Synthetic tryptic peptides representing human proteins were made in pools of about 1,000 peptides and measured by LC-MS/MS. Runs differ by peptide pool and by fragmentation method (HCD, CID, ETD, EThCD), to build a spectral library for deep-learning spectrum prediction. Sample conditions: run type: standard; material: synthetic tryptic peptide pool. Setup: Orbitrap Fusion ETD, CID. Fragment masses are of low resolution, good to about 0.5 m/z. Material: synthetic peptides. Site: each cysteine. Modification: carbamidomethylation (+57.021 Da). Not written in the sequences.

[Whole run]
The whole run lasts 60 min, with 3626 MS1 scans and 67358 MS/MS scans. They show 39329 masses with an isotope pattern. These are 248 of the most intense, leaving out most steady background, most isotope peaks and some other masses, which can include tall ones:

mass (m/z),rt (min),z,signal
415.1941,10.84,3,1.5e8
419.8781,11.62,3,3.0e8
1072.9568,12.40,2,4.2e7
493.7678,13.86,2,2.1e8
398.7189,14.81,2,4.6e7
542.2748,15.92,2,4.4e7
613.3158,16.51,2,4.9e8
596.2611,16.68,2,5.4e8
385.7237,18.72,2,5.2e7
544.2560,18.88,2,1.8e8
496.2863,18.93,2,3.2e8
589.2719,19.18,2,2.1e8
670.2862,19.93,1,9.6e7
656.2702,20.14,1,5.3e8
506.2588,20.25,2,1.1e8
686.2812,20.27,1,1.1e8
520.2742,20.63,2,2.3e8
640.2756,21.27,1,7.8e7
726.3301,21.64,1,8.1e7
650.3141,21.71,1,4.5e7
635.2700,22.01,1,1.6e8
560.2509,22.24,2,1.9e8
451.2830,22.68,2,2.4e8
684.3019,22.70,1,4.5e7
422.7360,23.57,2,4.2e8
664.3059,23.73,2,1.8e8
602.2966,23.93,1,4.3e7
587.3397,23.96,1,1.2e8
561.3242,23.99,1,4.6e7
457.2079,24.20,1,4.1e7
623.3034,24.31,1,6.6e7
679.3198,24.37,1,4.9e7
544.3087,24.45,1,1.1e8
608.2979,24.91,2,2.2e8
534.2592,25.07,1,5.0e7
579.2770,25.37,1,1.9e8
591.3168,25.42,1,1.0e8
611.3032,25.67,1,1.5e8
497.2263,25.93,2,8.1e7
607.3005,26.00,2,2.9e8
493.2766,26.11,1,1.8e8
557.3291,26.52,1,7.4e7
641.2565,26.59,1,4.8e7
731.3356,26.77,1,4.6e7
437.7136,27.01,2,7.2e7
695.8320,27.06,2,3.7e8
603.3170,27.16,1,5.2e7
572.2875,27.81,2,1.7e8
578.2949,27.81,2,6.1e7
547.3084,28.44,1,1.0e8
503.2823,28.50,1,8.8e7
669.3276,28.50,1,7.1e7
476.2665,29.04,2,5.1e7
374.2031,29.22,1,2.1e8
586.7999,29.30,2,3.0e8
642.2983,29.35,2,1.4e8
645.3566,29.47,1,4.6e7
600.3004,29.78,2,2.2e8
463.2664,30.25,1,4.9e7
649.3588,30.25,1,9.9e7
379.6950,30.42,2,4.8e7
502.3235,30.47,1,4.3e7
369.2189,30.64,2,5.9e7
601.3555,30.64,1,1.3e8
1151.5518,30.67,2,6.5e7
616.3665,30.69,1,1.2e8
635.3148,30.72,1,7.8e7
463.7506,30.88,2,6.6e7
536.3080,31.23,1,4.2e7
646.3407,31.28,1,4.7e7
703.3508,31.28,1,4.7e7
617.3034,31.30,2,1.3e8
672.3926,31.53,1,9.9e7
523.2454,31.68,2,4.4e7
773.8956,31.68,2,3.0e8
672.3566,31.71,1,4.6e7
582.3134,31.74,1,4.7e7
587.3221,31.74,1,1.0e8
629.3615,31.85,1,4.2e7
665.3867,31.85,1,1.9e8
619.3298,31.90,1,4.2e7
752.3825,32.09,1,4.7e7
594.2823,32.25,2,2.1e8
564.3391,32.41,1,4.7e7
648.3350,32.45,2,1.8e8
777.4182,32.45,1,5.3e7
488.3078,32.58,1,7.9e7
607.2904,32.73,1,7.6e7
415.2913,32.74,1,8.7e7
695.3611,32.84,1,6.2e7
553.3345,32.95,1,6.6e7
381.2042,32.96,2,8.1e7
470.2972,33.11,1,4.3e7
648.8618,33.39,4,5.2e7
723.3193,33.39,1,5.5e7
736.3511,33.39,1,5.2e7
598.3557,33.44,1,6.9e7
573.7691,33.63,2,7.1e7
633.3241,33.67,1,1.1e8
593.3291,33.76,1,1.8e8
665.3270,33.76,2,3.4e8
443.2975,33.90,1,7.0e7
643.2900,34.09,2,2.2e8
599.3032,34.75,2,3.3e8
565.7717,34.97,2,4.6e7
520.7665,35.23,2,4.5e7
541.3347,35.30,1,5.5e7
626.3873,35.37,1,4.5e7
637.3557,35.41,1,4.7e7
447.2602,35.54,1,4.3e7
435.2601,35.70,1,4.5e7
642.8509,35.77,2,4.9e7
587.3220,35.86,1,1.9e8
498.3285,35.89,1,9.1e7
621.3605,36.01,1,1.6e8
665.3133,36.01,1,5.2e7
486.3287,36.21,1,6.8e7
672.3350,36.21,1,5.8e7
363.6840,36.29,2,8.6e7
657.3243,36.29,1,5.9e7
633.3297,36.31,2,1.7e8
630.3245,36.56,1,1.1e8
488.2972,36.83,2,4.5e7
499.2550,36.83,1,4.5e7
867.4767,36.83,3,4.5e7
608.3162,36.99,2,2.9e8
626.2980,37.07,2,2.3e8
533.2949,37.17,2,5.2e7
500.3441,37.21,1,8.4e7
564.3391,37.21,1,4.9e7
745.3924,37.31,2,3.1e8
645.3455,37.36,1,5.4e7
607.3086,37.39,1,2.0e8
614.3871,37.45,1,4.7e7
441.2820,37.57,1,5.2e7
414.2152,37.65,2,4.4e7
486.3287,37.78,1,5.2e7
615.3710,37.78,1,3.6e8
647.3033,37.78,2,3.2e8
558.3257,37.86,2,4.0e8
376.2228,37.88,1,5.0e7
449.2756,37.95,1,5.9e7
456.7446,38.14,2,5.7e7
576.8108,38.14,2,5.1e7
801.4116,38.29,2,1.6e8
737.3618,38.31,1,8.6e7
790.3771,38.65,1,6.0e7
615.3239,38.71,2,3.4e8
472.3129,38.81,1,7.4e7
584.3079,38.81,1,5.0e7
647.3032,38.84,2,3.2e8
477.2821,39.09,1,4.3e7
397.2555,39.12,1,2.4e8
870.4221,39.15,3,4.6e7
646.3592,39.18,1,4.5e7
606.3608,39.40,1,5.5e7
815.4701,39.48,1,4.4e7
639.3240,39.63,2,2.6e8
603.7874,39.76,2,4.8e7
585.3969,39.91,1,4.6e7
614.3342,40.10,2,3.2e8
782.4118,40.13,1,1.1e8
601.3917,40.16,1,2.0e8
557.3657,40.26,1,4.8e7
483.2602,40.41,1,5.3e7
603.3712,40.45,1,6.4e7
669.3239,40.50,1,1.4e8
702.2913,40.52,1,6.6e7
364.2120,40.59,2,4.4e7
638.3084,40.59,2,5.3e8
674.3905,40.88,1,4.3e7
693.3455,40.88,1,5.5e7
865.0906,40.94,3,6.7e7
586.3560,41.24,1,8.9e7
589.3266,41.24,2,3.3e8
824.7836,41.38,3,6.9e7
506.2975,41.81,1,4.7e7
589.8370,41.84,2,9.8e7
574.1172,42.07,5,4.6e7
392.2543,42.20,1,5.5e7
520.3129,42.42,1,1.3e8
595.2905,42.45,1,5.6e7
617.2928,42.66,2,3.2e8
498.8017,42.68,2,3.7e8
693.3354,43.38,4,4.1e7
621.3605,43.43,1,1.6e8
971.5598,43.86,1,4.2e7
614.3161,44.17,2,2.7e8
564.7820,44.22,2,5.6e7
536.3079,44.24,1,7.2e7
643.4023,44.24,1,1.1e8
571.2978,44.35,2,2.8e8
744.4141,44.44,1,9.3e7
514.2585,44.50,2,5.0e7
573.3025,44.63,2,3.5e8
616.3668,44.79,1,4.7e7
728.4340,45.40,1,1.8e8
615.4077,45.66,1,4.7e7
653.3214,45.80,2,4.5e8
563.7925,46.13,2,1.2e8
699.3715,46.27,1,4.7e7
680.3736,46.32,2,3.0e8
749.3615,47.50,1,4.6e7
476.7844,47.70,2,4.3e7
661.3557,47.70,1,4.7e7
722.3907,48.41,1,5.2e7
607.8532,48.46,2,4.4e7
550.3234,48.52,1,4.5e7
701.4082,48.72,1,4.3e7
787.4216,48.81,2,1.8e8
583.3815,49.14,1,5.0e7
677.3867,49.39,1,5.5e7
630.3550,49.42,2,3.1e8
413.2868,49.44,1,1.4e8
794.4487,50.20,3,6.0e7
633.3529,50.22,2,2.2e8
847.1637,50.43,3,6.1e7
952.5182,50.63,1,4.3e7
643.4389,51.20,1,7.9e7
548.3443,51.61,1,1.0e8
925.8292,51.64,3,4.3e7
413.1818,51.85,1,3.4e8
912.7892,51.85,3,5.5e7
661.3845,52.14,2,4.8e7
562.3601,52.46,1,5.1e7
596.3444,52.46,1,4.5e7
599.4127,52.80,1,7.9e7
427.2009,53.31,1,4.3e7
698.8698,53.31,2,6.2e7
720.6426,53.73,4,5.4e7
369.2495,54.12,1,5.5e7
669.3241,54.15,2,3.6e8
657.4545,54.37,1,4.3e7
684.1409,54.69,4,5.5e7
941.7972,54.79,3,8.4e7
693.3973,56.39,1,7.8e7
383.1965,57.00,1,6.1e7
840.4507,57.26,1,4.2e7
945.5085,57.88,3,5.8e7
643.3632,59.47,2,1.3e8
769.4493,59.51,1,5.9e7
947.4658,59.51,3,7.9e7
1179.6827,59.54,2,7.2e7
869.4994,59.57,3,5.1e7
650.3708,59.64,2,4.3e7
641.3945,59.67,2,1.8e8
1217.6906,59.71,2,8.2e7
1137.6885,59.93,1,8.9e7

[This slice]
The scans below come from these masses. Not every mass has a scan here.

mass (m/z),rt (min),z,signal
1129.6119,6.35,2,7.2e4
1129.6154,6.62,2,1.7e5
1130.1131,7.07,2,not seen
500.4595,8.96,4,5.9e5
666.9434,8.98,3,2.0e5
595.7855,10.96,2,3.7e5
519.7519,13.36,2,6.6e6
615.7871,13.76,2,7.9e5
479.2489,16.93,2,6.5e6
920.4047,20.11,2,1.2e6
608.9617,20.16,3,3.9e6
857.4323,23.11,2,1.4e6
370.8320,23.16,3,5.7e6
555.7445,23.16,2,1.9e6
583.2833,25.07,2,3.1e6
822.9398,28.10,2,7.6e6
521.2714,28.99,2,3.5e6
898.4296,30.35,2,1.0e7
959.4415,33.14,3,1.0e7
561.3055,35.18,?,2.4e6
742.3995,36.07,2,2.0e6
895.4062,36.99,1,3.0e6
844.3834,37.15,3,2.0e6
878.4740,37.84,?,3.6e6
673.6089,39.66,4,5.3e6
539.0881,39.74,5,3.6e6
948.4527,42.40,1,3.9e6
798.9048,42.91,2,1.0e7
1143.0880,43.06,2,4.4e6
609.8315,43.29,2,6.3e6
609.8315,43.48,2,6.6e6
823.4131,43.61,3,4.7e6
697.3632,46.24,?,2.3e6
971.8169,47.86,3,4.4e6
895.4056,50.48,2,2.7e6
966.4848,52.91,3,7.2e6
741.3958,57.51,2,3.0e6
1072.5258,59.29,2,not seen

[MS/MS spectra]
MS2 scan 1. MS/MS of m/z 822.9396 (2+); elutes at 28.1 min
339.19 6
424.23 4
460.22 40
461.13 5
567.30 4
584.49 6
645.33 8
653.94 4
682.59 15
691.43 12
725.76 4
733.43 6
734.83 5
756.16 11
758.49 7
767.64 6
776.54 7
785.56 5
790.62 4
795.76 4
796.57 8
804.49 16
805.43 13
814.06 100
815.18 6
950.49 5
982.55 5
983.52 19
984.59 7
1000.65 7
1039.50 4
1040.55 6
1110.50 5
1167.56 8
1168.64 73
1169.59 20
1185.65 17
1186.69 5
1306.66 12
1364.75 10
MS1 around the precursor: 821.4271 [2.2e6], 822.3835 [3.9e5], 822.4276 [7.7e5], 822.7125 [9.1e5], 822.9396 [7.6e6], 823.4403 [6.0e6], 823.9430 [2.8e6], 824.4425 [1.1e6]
Potential peptides:
#1 QPIPVASHAVGQPVSTG	99%
Peak labels: 339.19 -> b3; 460.22 -> y5; 461.13 -> y5 M+1; 645.33 -> y7; 653.94 -> y14++; 682.59 -> b14-H2O++; 691.43 -> b14++; 785.56 -> b16++; 814.06 -> precursor-H2O++; 982.55 -> b10-H2O; 983.52 -> b10-NH3; 984.59 -> b10-NH3 M+1; 1000.65 -> b10; 1040.55 -> b11-NH3; 1110.50 -> y12; 1167.56 -> b12-H2O; 1168.64 -> b12-NH3; 1169.59 -> b12-NH3 M+1; 1185.65 -> b12; 1186.69 -> b12 M+1; 1306.66 -> y14; 1364.75 -> b14-NH3

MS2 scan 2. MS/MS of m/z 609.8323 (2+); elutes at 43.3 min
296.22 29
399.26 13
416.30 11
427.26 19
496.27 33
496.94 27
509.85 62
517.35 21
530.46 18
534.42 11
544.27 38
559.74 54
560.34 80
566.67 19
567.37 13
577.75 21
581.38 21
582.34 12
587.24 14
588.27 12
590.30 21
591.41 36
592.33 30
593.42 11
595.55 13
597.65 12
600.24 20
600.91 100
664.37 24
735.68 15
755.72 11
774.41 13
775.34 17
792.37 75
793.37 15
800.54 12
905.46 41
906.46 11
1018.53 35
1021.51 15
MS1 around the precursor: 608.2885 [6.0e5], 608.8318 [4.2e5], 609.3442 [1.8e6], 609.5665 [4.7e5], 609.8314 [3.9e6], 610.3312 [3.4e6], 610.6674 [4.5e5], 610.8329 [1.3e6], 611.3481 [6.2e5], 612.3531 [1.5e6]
Potential peptides:
#1 VTLIQM(+15.99)THFL	99%
Peak labels: 296.22 -> b3-H2O; 399.26 -> a4; 416.30 -> y3; 427.26 -> b4; 509.85 -> y8++; 517.35 -> y4; 544.27 -> b9++; 560.34 -> y9++; 600.91 -> precursor-H2O++; 664.37 -> y5; 774.41 -> y6-H2O; 775.34 -> y6-NH3; 792.37 -> y6; 793.37 -> y6 M+1; 905.46 -> y7; 906.46 -> y7 M+1; 1018.53 -> y8

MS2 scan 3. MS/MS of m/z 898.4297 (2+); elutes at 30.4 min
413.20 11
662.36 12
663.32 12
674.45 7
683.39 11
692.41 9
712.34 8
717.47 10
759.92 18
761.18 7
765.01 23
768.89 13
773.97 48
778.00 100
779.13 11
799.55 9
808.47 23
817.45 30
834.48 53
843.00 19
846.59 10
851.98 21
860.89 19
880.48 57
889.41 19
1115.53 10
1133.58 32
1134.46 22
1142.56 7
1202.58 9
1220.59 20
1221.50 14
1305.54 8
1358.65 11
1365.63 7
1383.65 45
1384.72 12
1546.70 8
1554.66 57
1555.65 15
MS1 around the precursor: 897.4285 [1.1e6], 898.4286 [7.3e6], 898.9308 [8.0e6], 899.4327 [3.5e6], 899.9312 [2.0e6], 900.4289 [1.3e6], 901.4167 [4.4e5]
Potential peptides:
#1 LQPVHSPSSSLSYYSSG	99%
Peak labels: 413.20 -> y4; 662.36 -> b6; 692.41 -> b13++; 768.89 -> y15-H2O++; 773.97 -> b14++; 778.00 -> y15++; 817.45 -> b15++; 860.89 -> b16++; 889.41 -> precursor-H2O++; 1115.53 -> b11-H2O; 1133.58 -> b11; 1134.46 -> y11; 1202.58 -> b12-H2O; 1220.59 -> b12; 1221.50 -> y12; 1358.65 -> y13; 1365.63 -> b13-H2O; 1383.65 -> b13; 1384.72 -> b13 M+1; 1546.70 -> b14; 1554.66 -> y15; 1555.65 -> y15 M+1

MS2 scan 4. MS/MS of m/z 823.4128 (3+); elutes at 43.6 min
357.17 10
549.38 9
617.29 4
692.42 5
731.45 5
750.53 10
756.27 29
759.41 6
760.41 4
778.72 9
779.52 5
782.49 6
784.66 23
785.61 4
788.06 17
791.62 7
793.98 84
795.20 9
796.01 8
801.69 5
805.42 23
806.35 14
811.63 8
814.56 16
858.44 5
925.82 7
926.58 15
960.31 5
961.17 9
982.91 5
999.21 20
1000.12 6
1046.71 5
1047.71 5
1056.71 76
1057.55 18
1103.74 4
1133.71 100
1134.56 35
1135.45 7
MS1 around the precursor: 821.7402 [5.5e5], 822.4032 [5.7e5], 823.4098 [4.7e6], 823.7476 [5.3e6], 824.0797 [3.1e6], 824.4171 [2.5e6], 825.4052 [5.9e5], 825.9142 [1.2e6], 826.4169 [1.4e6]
Potential peptides:
#1 GHLLQPPDPGLTSNFGHLDDPGLA	90%
Peak labels: 357.17 -> y4; 549.38 -> b5; 756.27 -> b22+++; 788.06 -> b15++; 793.98 -> b23+++; 858.44 -> b8; 960.31 -> y19++; 999.21 -> b19++; 1056.71 -> b20++; 1133.71 -> b22++

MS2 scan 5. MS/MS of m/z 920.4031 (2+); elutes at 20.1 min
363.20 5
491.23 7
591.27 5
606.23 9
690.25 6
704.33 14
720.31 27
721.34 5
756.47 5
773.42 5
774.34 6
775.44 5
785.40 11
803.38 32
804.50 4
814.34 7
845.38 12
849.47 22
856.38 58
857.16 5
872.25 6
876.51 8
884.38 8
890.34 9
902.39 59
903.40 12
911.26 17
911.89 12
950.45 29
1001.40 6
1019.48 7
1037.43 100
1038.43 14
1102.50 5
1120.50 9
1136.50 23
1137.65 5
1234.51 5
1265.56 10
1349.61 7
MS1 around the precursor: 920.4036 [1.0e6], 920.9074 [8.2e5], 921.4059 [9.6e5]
Potential peptides:
#1 VLDSCEVSTENDQSTR	99%
Peak labels: 363.20 -> y3; 491.23 -> y4; 606.23 -> y5; 704.33 -> b6; 720.31 -> y6; 721.34 -> y6 M+1; 785.40 -> b7-H2O; 803.38 -> b7; 804.50 -> b7 M+1; 814.34 -> y14++; 849.47 -> y7; 872.25 -> b8-H2O; 890.34 -> b8; 911.26 -> precursor-H2O++; 950.45 -> y8; 1019.48 -> y9-H2O; 1037.43 -> y9; 1038.43 -> y9 M+1; 1102.50 -> b10-H2O; 1120.50 -> b10; 1136.50 -> y10; 1137.65 -> y10 M+1; 1234.51 -> b11; 1265.56 -> y11; 1349.61 -> b12

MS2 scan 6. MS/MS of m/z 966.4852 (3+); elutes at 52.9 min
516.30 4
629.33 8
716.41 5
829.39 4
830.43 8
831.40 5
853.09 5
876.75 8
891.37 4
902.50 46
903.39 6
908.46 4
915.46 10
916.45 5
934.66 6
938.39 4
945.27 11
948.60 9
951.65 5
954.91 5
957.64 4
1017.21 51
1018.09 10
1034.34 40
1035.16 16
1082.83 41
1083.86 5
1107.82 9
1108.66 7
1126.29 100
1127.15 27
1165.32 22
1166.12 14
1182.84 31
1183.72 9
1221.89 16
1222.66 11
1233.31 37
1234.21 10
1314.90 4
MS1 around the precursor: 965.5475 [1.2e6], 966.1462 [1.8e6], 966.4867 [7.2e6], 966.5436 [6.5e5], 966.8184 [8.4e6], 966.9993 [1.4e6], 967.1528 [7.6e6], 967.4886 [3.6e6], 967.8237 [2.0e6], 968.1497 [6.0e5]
Potential peptides:
#1 VGLYTISMNPANIYQFAVGGHDQFVR	90%
Peak labels: 516.30 -> b5-H2O; 629.33 -> b6-H2O; 876.75 -> y23+++; 902.50 -> y16-H2O++; 915.46 -> y8; 916.45 -> y8 M+1; 1017.21 -> y18++; 1082.83 -> y19++; 1126.29 -> y20++; 1182.84 -> y21++; 1233.31 -> y22++; 1314.90 -> y23++

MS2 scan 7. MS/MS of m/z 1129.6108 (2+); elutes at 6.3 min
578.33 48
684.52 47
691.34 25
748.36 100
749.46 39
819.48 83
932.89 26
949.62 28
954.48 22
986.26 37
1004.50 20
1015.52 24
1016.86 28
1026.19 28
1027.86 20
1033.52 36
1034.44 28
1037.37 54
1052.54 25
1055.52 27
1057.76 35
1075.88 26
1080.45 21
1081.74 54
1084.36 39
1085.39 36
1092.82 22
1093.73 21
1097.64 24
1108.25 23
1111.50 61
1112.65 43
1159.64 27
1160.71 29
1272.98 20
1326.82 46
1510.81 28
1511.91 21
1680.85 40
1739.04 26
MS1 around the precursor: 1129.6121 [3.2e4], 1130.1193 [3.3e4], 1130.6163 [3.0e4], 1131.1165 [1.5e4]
Potential peptides:
#1 GSSETVGAALLLNLLAGLGAM(+15.99)GAR	90%
Peak labels: 578.33 -> y6; 691.34 -> y7; 748.36 -> y8; 749.46 -> y8 M+1; 819.48 -> y9; 949.62 -> y20++; 986.26 -> b11; 1057.76 -> y22++; 1159.64 -> y12; 1272.98 -> y13; 1326.82 -> b14; 1510.81 -> b16; 1511.91 -> b16 M+1; 1680.85 -> b18

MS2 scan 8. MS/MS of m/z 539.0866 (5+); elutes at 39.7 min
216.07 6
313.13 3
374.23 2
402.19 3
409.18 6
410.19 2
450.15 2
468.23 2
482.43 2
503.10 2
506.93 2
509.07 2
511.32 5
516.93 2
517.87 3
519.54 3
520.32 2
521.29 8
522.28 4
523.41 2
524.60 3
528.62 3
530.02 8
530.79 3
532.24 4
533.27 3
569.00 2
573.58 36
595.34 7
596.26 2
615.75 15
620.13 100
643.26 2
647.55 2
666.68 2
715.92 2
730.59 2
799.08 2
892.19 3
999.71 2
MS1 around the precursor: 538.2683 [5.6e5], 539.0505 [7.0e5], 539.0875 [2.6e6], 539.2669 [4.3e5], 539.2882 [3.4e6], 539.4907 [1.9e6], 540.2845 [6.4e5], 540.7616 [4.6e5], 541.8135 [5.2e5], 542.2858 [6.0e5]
Potential peptides:
#1 SQWPQSAHILLGSHTLLGAVGEPHR	90%
Peak labels: 216.07 -> b2; 402.19 -> b3; 409.18 -> y3; 410.19 -> y3 M+1; 521.29 -> y4-NH3; 595.34 -> y5; 596.26 -> y5 M+1; 715.92 -> y14++

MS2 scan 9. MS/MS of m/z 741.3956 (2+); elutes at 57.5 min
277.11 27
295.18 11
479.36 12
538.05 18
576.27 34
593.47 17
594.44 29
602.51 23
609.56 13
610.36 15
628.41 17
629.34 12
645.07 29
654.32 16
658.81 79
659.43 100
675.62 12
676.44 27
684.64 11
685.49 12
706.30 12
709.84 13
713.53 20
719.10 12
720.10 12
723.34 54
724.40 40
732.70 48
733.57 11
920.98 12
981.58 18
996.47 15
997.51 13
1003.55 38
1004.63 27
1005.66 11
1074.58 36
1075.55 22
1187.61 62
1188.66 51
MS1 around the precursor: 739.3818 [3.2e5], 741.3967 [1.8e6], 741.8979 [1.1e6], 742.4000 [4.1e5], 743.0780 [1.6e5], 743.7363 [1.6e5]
Potential peptides:
#1 MGLLAFRDVALEF	98%
Peak labels: 277.11 -> y2-H2O; 295.18 -> y2; 479.36 -> y4; 538.05 -> b10++; 594.44 -> b11++; 658.81 -> b12++; 732.70 -> precursor-H2O++; 996.47 -> y8; 1003.55 -> b9; 1004.63 -> b9 M+1; 1074.58 -> b10; 1075.55 -> b10 M+1; 1187.61 -> b11; 1188.66 -> b11 M+1

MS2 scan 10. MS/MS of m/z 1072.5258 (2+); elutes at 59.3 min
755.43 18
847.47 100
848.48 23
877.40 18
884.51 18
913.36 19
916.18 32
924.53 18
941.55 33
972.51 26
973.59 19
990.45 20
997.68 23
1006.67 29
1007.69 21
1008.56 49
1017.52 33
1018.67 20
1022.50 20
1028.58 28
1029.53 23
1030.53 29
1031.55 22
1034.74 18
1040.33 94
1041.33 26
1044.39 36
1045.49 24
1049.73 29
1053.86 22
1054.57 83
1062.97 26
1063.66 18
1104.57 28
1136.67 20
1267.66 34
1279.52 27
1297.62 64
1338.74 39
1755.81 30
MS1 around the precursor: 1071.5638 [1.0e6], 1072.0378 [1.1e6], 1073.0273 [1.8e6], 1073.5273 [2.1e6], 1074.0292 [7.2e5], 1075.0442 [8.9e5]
Potential peptides:
#1 DFTVDEVAYSGLPDFVKEL	90%
Peak labels: 847.47 -> y7; 848.48 -> y7 M+1; 877.40 -> b8; 941.55 -> y17++; 1017.52 -> y9; 1018.67 -> y9 M+1; 1022.50 -> b9-H2O; 1040.33 -> b9; 1041.33 -> b9 M+1; 1063.66 -> precursor-H2O++; 1104.57 -> y10; 1267.66 -> y11; 1279.52 -> b12-H2O; 1297.62 -> b12; 1338.74 -> y12; 1755.81 -> b16

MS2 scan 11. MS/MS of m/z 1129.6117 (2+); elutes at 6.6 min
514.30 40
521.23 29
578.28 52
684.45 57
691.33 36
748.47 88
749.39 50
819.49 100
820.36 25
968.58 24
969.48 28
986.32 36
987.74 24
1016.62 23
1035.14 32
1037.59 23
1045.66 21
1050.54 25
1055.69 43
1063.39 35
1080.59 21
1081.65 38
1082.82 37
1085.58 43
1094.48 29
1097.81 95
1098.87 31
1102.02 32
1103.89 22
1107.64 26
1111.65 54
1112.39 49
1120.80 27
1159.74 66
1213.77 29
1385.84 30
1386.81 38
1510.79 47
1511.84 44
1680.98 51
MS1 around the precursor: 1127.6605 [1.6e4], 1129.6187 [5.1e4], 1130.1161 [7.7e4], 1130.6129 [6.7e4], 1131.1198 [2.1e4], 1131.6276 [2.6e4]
The same precursor as scan 7 and at about the same time. Shared peaks include scan 7's b11, b16, b18, y6, y7, y8, y9 and y12.
Potential peptides:
#1 GSSETVGAALLLNLLAGLGAM(+15.99)GAR	90%
Peak labels: 521.23 -> y5; 578.28 -> y6; 691.33 -> y7; 748.47 -> y8; 749.39 -> y8 M+1; 819.49 -> y9; 820.36 -> y9 M+1; 968.58 -> b11-H2O; 969.48 -> b11-NH3; 986.32 -> b11; 1045.66 -> y11; 1081.65 -> b12-H2O; 1120.80 -> precursor-H2O++; 1159.74 -> y12; 1213.77 -> b13; 1385.84 -> y14; 1510.79 -> b16; 1511.84 -> b16 M+1; 1680.98 -> b18

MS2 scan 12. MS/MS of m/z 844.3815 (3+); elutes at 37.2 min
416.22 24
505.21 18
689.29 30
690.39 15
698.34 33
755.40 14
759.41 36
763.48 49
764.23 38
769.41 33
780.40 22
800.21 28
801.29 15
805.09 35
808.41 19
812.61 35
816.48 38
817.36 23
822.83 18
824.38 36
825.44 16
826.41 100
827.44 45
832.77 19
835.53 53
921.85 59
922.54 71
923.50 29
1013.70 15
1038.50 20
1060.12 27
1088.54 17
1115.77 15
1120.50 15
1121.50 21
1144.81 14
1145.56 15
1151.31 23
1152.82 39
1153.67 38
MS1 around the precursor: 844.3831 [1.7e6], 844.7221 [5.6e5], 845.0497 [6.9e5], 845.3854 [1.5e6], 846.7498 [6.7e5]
Potential peptides:
#1 PEGEYIPLDHQDVDVGFDGGTDR	99%
Peak labels: 505.21 -> y5; 689.29 -> b6; 690.39 -> b6 M+1; 759.41 -> y14++; 769.41 -> y21+++; 805.09 -> b14++; 824.38 -> y8; 825.44 -> y8 M+1; 921.85 -> y17++; 1038.50 -> y10; 1060.12 -> y19++; 1120.50 -> y11-NH3; 1121.50 -> b21++; 1152.82 -> y21++

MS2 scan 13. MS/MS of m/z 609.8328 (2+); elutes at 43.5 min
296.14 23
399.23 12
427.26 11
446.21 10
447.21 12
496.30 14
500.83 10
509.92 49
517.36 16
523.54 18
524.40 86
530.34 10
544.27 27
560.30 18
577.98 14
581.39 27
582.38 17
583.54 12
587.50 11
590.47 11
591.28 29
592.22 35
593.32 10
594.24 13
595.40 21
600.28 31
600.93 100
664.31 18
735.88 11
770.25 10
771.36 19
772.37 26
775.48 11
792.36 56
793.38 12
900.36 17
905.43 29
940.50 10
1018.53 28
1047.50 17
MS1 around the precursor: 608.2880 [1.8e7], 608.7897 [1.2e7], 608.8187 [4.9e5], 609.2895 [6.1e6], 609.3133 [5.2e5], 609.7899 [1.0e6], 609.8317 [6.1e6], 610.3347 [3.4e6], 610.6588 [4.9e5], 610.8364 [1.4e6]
The same precursor as scan 2 and at about the same time. Shared peaks include scan 2's b9++, y4, y5, y6, y7, y8, y8++ and y9++.
Potential peptides:
#1 VTLIQM(+15.99)THFL	99%
Peak labels: 296.14 -> b3-H2O; 399.23 -> a4 or y3-NH3; 427.26 -> b4; 509.92 -> y8++; 517.36 -> y4; 544.27 -> b9++; 560.30 -> y9++; 600.93 -> precursor-H2O++; 664.31 -> y5; 792.36 -> y6; 793.38 -> y6 M+1; 905.43 -> y7; 940.50 -> b8; 1018.53 -> y8

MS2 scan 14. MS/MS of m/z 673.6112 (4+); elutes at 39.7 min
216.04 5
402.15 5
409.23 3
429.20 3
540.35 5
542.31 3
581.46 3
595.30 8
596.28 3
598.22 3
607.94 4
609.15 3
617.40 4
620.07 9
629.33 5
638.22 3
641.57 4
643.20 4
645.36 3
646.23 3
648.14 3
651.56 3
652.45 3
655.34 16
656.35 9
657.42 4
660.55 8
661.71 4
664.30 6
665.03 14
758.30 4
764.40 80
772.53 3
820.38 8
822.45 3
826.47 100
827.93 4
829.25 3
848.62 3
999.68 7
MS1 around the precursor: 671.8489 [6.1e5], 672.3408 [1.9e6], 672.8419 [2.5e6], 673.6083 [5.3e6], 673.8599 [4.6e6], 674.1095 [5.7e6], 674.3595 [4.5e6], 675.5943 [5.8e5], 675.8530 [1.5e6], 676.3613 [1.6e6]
Same neutral mass as scan 8, in a different charge state and at about the same time. The peaks in common include scan 8's b2, b3, y3 and y5.
Potential peptides:
#1 SQWPQSAHILLGSHTLLGAVGEPHR	90%
Peak labels: 216.04 -> b2; 402.15 -> b3; 409.23 -> y3; 595.30 -> y5; 596.28 -> y5 M+1; 764.40 -> y22+++; 826.47 -> y23+++; 829.25 -> y16++; 999.68 -> b19++

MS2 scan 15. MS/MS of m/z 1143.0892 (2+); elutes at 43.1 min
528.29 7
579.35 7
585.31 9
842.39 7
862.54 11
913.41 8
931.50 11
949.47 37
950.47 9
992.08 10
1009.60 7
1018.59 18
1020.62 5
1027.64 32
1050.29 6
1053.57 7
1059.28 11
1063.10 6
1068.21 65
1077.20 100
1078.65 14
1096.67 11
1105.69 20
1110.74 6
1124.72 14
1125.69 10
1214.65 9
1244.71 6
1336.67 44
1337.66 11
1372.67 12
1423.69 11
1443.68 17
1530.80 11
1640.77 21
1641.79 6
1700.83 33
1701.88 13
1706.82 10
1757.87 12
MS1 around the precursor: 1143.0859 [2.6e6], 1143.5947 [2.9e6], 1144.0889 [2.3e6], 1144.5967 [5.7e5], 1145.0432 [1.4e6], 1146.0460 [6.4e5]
Potential peptides:
#1 GASLLHPWSPPTQASGLGPQAVGG	99%
Peak labels: 528.29 -> y6; 579.35 -> b6; 585.31 -> y7; 842.39 -> y10; 862.54 -> b8; 913.41 -> y11; 931.50 -> b9-H2O; 949.47 -> b9; 950.47 -> b9 M+1; 992.08 -> b20++; 1018.59 -> a10 or b21-H2O++; 1027.64 -> b21++; 1068.21 -> b22-H2O++; 1077.20 -> b22++; 1096.67 -> b23-H2O++; 1105.69 -> b23++ or y23-H2O++; 1244.71 -> b12; 1336.67 -> y15; 1337.66 -> y15 M+1; 1372.67 -> b13; 1423.69 -> y16; 1443.68 -> b14; 1530.80 -> b15; 1700.83 -> b17; 1701.88 -> b17 M+1; 1706.82 -> y18; 1757.87 -> b18

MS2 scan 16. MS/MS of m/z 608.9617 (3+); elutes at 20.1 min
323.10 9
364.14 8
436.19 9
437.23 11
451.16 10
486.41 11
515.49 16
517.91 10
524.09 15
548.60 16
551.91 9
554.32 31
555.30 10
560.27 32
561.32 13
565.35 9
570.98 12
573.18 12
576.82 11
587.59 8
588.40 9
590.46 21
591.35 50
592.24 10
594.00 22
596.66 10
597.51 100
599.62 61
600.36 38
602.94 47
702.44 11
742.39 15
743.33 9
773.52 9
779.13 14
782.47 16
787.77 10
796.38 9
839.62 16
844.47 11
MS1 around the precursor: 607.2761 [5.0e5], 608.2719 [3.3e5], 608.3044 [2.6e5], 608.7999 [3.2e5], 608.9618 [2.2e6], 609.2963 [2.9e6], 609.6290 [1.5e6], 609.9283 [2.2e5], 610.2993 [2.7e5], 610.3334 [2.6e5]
Potential peptides:
#1 HLIIHTGEKPYNCNE	99%
Peak labels: 364.14 -> b3; 451.16 -> b8++; 515.49 -> b9++; 560.27 -> b14+++; 602.94 -> precursor-H2O+++; 702.44 -> b12++; 782.47 -> b13++; 787.77 -> y13++; 796.38 -> y6; 839.62 -> b14++; 844.47 -> y14++

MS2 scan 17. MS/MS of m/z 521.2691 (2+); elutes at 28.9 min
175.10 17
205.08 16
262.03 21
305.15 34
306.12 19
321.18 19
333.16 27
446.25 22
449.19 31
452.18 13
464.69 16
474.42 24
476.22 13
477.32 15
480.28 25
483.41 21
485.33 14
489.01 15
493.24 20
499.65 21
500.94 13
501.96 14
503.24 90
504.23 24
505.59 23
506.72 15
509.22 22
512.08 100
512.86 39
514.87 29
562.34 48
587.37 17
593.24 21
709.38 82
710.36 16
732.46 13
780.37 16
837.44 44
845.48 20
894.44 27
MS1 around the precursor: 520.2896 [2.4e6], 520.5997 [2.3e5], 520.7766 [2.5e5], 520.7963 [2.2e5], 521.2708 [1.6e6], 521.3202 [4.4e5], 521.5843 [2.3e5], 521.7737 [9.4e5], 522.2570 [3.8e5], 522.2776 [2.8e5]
Potential peptides:
#1 FGGAFIQSSK	90%
Peak labels: 205.08 -> b2; 262.03 -> b3; 305.15 -> a4; 321.18 -> y3; 333.16 -> b4; 449.19 -> y4; 452.18 -> a5; 480.28 -> b5; 512.08 -> precursor-H2O++; 562.34 -> y5; 593.24 -> b6; 709.38 -> y6; 710.36 -> y6 M+1; 780.37 -> y7; 837.44 -> y8; 894.44 -> y9

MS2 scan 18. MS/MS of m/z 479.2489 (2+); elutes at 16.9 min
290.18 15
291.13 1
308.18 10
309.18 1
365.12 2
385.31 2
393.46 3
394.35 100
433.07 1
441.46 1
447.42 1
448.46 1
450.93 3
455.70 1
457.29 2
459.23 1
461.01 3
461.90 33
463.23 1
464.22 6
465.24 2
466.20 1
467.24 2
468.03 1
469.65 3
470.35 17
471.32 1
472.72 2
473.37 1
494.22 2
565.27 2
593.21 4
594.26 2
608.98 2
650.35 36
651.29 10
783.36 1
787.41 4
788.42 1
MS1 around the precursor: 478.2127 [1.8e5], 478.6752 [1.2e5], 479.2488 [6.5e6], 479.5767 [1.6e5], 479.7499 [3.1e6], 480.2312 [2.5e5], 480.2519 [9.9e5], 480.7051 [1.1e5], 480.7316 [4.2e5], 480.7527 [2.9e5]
Potential peptides:
#1 GIHGEAFAR	99%
Peak labels: 290.18 -> b3-H2O; 308.18 -> b3; 365.12 -> b4; 394.35 -> y7++; 450.93 -> y8++; 464.22 -> y4; 465.24 -> y4 M+1; 470.35 -> precursor-H2O++; 494.22 -> b5; 593.21 -> y5; 594.26 -> y5 M+1; 650.35 -> y6; 651.29 -> y6 M+1; 787.41 -> y7; 788.42 -> y7 M+1

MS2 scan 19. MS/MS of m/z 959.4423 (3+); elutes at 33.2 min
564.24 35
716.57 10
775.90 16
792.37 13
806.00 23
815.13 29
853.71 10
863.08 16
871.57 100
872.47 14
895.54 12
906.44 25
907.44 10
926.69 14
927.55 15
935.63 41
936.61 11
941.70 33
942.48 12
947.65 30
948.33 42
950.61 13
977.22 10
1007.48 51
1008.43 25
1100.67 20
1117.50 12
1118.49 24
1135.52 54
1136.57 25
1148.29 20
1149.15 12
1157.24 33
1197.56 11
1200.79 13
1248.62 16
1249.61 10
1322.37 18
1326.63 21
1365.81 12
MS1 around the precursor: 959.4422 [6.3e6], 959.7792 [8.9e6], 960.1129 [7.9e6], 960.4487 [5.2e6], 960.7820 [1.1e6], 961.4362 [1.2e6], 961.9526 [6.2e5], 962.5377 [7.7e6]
Potential peptides:
#1 VSTEESLHQWETSNIQTNDISDQSK	99%
Peak labels: 564.24 -> y5; 775.90 -> y14++; 792.37 -> y7; 806.00 -> b14-H2O++; 815.13 -> b14++; 871.57 -> b15++; 906.44 -> y8; 907.44 -> y8 M+1; 926.69 -> y24+++ or b16-H2O++; 935.63 -> b16++; 1007.48 -> y9; 1008.43 -> y9 M+1; 1100.67 -> b19++; 1117.50 -> y10-H2O; 1118.49 -> y10-NH3; 1135.52 -> y10; 1136.57 -> y10 M+1; 1148.29 -> b20-H2O++; 1157.24 -> b20++; 1197.56 -> b10; 1200.79 -> b21++; 1248.62 -> y11; 1249.61 -> y11 M+1; 1322.37 -> b23++; 1326.63 -> b11; 1365.81 -> b24++

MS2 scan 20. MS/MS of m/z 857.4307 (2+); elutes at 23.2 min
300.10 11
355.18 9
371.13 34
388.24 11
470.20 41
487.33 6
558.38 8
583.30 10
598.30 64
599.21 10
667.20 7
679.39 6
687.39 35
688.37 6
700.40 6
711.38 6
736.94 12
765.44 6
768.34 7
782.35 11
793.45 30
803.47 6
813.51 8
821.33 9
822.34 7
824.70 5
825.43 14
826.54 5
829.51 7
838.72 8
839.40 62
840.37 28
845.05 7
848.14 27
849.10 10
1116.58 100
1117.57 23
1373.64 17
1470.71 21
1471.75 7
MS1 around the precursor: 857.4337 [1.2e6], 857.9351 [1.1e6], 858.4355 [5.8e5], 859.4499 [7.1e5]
Potential peptides:
#1 AAVVPQEHQGVPQEPQ	90%
Peak labels: 355.18 -> y3-H2O; 598.30 -> y5; 599.21 -> y5 M+1; 667.20 -> a7; 679.39 -> y6-H2O; 687.39 -> y12++; 736.94 -> y13++; 848.14 -> precursor-H2O++; 1116.58 -> b11; 1117.57 -> b11 M+1; 1373.64 -> y12; 1470.71 -> b14; 1471.75 -> b14 M+1

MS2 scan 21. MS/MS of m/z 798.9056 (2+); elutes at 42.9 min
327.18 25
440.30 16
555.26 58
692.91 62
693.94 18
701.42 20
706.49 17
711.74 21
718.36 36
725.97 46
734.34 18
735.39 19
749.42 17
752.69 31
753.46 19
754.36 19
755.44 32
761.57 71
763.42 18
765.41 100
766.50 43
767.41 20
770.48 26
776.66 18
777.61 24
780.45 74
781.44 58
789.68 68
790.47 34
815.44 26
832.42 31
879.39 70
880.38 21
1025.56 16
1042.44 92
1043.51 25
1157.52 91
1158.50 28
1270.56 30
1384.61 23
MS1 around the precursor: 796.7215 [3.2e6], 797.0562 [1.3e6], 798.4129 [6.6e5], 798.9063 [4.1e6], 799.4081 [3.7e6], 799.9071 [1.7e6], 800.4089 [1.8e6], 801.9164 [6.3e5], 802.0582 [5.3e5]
Potential peptides:
#1 VLNLDYNPLGDHVAG	99%
Peak labels: 327.18 -> b3; 440.30 -> b4; 555.26 -> y6 or b5; 692.91 -> y13++; 701.42 -> b6-NH3; 718.36 -> b6; 725.97 -> b13++; 749.42 -> y14++; 761.57 -> b14++; 765.41 -> y8; 766.50 -> y8 M+1; 789.68 -> precursor-H2O++; 815.44 -> b7-NH3; 832.42 -> b7; 879.39 -> y9; 880.38 -> y9 M+1; 1042.44 -> y10; 1043.51 -> y10 M+1; 1157.52 -> y11; 1158.50 -> y11 M+1; 1270.56 -> y12; 1384.61 -> y13

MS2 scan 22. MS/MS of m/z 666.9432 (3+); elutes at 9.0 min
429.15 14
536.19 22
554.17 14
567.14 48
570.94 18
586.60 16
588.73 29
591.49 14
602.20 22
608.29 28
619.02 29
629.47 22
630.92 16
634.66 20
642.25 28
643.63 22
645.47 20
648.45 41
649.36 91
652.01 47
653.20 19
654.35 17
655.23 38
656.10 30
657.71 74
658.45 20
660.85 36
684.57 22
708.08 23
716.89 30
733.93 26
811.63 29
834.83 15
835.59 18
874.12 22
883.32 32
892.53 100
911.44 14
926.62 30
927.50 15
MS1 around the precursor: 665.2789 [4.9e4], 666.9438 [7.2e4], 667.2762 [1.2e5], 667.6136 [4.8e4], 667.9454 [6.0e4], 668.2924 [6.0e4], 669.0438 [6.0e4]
Potential peptides:
#1 SQDSDHPPSHDTQPGEHQ	90%
Peak labels: 567.14 -> y5; 602.20 -> b11++; 660.85 -> precursor-H2O+++; 716.89 -> b13++; 733.93 -> y13++; 834.83 -> y15++; 892.53 -> y16++; 911.44 -> y8

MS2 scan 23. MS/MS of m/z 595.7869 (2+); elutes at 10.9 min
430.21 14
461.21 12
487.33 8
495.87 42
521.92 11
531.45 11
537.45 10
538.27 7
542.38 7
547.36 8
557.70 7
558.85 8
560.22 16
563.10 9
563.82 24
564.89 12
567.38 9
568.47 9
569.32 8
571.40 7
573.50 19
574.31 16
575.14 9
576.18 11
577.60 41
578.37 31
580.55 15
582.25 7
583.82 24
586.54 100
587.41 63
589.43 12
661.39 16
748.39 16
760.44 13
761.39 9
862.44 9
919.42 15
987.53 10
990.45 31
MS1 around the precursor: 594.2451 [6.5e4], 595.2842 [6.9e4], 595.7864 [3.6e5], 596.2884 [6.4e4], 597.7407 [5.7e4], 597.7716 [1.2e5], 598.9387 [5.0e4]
Potential peptides:
#1 AEAGNSSIQEGK	99%
Peak labels: 461.21 -> y4; 495.87 -> y10++; 560.22 -> y11++; 574.31 -> y5; 586.54 -> precursor-H2O++; 661.39 -> y6; 748.39 -> y7; 862.44 -> y8; 919.42 -> y9; 987.53 -> b10; 990.45 -> y10

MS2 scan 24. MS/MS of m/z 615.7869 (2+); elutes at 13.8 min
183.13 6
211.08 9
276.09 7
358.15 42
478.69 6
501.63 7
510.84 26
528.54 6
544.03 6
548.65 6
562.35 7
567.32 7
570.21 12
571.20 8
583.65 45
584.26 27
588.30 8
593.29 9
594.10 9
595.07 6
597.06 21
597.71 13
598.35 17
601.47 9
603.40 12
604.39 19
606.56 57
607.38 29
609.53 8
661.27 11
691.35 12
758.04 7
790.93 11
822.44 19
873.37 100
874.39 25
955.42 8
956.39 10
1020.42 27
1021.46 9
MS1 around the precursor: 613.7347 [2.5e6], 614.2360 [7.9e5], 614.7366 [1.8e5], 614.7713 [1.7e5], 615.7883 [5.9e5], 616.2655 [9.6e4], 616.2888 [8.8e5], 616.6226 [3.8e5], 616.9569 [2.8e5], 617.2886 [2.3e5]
Potential peptides:
#1 PLM(+15.99)PDQQEEK	99%
Peak labels: 183.13 -> a2; 211.08 -> b2; 276.09 -> y2; 358.15 -> b3; 501.63 -> y8-H2O++; 510.84 -> y8++; 567.32 -> y9++; 570.21 -> b5; 606.56 -> precursor-H2O++; 661.27 -> y5; 873.37 -> y7; 874.39 -> y7 M+1; 955.42 -> b8; 1020.42 -> y8; 1021.46 -> y8 M+1

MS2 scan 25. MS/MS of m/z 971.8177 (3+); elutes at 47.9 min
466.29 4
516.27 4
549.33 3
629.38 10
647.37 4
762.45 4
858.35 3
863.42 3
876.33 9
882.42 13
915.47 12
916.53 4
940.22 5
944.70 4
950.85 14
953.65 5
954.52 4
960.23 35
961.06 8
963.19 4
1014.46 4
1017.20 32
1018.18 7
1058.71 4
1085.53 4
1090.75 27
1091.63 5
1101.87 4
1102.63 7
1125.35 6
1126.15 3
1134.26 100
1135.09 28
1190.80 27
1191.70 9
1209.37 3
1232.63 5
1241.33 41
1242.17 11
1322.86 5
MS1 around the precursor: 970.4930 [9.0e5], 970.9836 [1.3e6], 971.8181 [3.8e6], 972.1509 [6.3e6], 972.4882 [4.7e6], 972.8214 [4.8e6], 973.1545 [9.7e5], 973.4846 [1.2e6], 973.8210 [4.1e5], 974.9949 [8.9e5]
Compared with scan 6, the neutral mass is about 16.00 Da heavier. The peaks in common include that scan's y8 and y18++. Shifted by that mass, divided by the ion's charge: that scan's y19++ to 1090.75, y20++ to 1134.26, y21++ to 1190.80, y22++ to 1241.33, y23++ to 1322.86.
Potential peptides:
#1 VGLYTISM(+15.99)NPANIYQFAVGGHDQFVR	99%
Peak labels: 516.27 -> b5-H2O; 549.33 -> y4; 629.38 -> b6-H2O; 647.37 -> b6; 762.45 -> y13++; 858.35 -> y7; 863.42 -> b8-H2O; 876.33 -> y15++ or y23-H2O+++; 882.42 -> y23+++; 915.47 -> y8; 916.53 -> y8 M+1; 950.85 -> b17++ or y17-H2O++; 960.23 -> y17++; 1014.46 -> y9; 1017.20 -> y18++; 1085.53 -> y10; 1090.75 -> y19++; 1134.26 -> y20++; 1190.80 -> y21++; 1232.63 -> y11; 1241.33 -> y22++; 1322.86 -> y23++

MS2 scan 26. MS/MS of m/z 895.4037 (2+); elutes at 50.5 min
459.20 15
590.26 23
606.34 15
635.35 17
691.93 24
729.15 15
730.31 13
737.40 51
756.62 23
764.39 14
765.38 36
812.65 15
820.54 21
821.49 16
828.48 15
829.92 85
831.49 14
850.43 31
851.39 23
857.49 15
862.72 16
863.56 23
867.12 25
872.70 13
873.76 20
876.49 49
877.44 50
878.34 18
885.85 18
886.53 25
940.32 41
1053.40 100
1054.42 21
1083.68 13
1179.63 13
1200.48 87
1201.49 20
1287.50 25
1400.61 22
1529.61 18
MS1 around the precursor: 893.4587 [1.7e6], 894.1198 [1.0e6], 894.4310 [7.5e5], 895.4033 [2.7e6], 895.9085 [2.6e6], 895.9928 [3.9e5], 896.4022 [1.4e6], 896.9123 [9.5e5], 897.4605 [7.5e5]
Potential peptides:
#1 NAEHNDCVIFSLEEL	99%
Peak labels: 590.26 -> y5; 737.40 -> y6; 765.38 -> b13++; 829.92 -> b14++; 850.43 -> y7; 886.53 -> precursor-H2O++; 940.32 -> b8; 1053.40 -> b9; 1054.42 -> b9 M+1; 1200.48 -> b10; 1201.49 -> b10 M+1; 1287.50 -> b11; 1400.61 -> b12; 1529.61 -> b13

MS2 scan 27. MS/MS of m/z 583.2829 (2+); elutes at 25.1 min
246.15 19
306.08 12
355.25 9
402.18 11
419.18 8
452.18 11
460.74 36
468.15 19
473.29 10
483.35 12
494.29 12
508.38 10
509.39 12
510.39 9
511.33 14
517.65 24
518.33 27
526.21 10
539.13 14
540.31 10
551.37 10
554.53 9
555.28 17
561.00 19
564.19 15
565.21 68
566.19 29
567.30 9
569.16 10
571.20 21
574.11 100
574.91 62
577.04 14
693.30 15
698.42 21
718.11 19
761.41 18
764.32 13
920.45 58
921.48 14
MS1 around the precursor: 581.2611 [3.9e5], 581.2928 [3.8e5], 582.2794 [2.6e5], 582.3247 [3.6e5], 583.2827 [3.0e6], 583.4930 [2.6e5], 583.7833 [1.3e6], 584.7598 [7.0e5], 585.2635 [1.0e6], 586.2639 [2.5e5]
Potential peptides:
#1 NHSEPQAGVNL	99%
Peak labels: 246.15 -> y2; 402.18 -> y4; 460.74 -> b9++; 468.15 -> b4; 473.29 -> y5; 565.21 -> b5; 566.19 -> b5 M+1; 574.11 -> precursor-H2O++; 693.30 -> b6; 698.42 -> y7; 764.32 -> b7; 920.45 -> b9; 921.48 -> b9 M+1

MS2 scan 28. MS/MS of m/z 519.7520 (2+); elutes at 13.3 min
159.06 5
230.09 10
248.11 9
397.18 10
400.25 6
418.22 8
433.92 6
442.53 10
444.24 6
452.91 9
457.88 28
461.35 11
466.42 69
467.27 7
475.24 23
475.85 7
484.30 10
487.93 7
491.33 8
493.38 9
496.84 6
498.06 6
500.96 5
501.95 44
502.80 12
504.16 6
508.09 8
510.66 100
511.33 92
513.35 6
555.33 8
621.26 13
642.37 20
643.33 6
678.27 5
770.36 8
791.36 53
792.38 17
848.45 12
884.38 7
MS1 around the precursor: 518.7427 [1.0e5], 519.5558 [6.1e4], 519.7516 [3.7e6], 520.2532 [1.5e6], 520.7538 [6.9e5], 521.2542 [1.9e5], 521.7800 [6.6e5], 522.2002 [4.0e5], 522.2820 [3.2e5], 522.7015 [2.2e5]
Potential peptides:
#1 GPNQSHGIGTA	99%
Peak labels: 230.09 -> y3-H2O; 248.11 -> y3; 397.18 -> b4; 400.25 -> y5-H2O; 418.22 -> y5; 475.24 -> b10++; 484.30 -> b5; 491.33 -> y10++; 510.66 -> precursor-H2O++; 555.33 -> y6; 621.26 -> b6; 642.37 -> y7; 643.33 -> y7 M+1; 678.27 -> b7; 770.36 -> y8; 791.36 -> b8; 792.38 -> b8 M+1; 848.45 -> b9; 884.38 -> y9

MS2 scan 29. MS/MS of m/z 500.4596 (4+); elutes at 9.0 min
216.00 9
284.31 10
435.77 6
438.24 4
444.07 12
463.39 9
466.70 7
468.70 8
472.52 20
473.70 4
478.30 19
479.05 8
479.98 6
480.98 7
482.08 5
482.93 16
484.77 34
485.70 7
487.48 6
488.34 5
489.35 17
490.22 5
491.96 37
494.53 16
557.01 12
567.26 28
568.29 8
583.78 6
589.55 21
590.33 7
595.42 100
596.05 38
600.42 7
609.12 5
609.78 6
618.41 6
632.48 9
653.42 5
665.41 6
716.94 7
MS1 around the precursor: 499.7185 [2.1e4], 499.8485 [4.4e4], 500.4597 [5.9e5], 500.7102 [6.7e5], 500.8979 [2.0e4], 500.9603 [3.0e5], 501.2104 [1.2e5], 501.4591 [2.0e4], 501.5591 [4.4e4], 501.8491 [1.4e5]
Potential peptides:
#1 SQDSDHPPSHDTQPGEHQ	99%
Peak labels: 216.00 -> b2; 284.31 -> y2 or y5++; 444.07 -> y12+++; 478.30 -> b13+++; 557.01 -> y15+++; 567.26 -> y5; 595.42 -> y16+++; 665.41 -> y12++; 716.94 -> b13++

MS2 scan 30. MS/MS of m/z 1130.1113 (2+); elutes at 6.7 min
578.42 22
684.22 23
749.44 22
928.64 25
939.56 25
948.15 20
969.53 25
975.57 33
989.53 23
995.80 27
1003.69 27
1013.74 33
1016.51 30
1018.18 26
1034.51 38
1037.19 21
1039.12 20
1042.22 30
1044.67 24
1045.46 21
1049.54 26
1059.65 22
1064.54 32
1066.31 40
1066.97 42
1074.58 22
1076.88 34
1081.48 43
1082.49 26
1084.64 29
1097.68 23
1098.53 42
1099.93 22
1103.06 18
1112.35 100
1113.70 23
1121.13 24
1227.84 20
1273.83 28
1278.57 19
Potential peptides: not identified

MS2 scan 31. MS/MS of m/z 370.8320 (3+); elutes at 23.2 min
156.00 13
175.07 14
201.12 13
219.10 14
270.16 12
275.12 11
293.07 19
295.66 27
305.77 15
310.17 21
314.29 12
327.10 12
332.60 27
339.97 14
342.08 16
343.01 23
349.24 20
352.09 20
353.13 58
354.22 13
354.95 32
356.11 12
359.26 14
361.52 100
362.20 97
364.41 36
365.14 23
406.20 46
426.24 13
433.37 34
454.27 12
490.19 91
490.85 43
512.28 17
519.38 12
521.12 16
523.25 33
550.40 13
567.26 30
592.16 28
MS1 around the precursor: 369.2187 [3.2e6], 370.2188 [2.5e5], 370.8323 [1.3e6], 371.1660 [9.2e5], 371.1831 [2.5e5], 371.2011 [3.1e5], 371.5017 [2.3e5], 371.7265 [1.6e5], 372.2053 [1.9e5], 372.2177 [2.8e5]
Potential peptides:
#1 MNCDALLHH	99%
Peak labels: 156.00 -> y1; 275.12 -> y2-H2O; 293.07 -> y2; 295.66 -> y5++; 353.13 -> y6++ or b6++; 365.14 -> precursor-H2O+++; 406.20 -> y3; 433.37 -> y7++; 490.19 -> y8++; 519.38 -> y4; 521.12 -> b4; 592.16 -> b5

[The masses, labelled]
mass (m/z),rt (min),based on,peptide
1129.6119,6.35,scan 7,GSSETVGAALLLNLLAGLGAM(+15.99)GAR
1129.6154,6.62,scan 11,GSSETVGAALLLNLLAGLGAM(+15.99)GAR
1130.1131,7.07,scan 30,not assigned
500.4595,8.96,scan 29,SQDSDHPPSHDTQPGEHQ
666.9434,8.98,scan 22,SQDSDHPPSHDTQPGEHQ
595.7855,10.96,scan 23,AEAGNSSIQEGK
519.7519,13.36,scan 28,GPNQSHGIGTA
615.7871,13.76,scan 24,PLM(+15.99)PDQQEEK
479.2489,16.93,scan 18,GIHGEAFAR
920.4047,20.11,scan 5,VLDSCEVSTENDQSTR
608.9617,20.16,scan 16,HLIIHTGEKPYNCNE
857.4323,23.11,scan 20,AAVVPQEHQGVPQEPQ
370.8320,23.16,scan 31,MNCDALLHH
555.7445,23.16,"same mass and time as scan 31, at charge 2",MNCDALLHH
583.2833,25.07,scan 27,NHSEPQAGVNL
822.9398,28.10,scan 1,QPIPVASHAVGQPVSTG
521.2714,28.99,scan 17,FGGAFIQSSK
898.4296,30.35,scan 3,LQPVHSPSSSLSYYSSG
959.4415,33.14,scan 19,VSTEESLHQWETSNIQTNDISDQSK
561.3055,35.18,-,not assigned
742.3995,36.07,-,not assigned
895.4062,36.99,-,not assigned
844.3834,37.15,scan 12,PEGEYIPLDHQDVDVGFDGGTDR
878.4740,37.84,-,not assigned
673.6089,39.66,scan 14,SQWPQSAHILLGSHTLLGAVGEPHR
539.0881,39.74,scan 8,SQWPQSAHILLGSHTLLGAVGEPHR
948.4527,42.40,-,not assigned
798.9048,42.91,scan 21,VLNLDYNPLGDHVAG
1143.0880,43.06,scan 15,GASLLHPWSPPTQASGLGPQAVGG
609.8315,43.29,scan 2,VTLIQM(+15.99)THFL
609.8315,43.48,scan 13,VTLIQM(+15.99)THFL
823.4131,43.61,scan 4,GHLLQPPDPGLTSNFGHLDDPGLA
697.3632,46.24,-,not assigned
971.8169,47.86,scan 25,VGLYTISM(+15.99)NPANIYQFAVGGHDQFVR
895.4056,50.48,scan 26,NAEHNDCVIFSLEEL
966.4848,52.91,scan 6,VGLYTISMNPANIYQFAVGGHDQFVR
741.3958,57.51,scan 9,MGLLAFRDVALEF
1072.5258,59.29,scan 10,DFTVDEVAYSGLPDFVKEL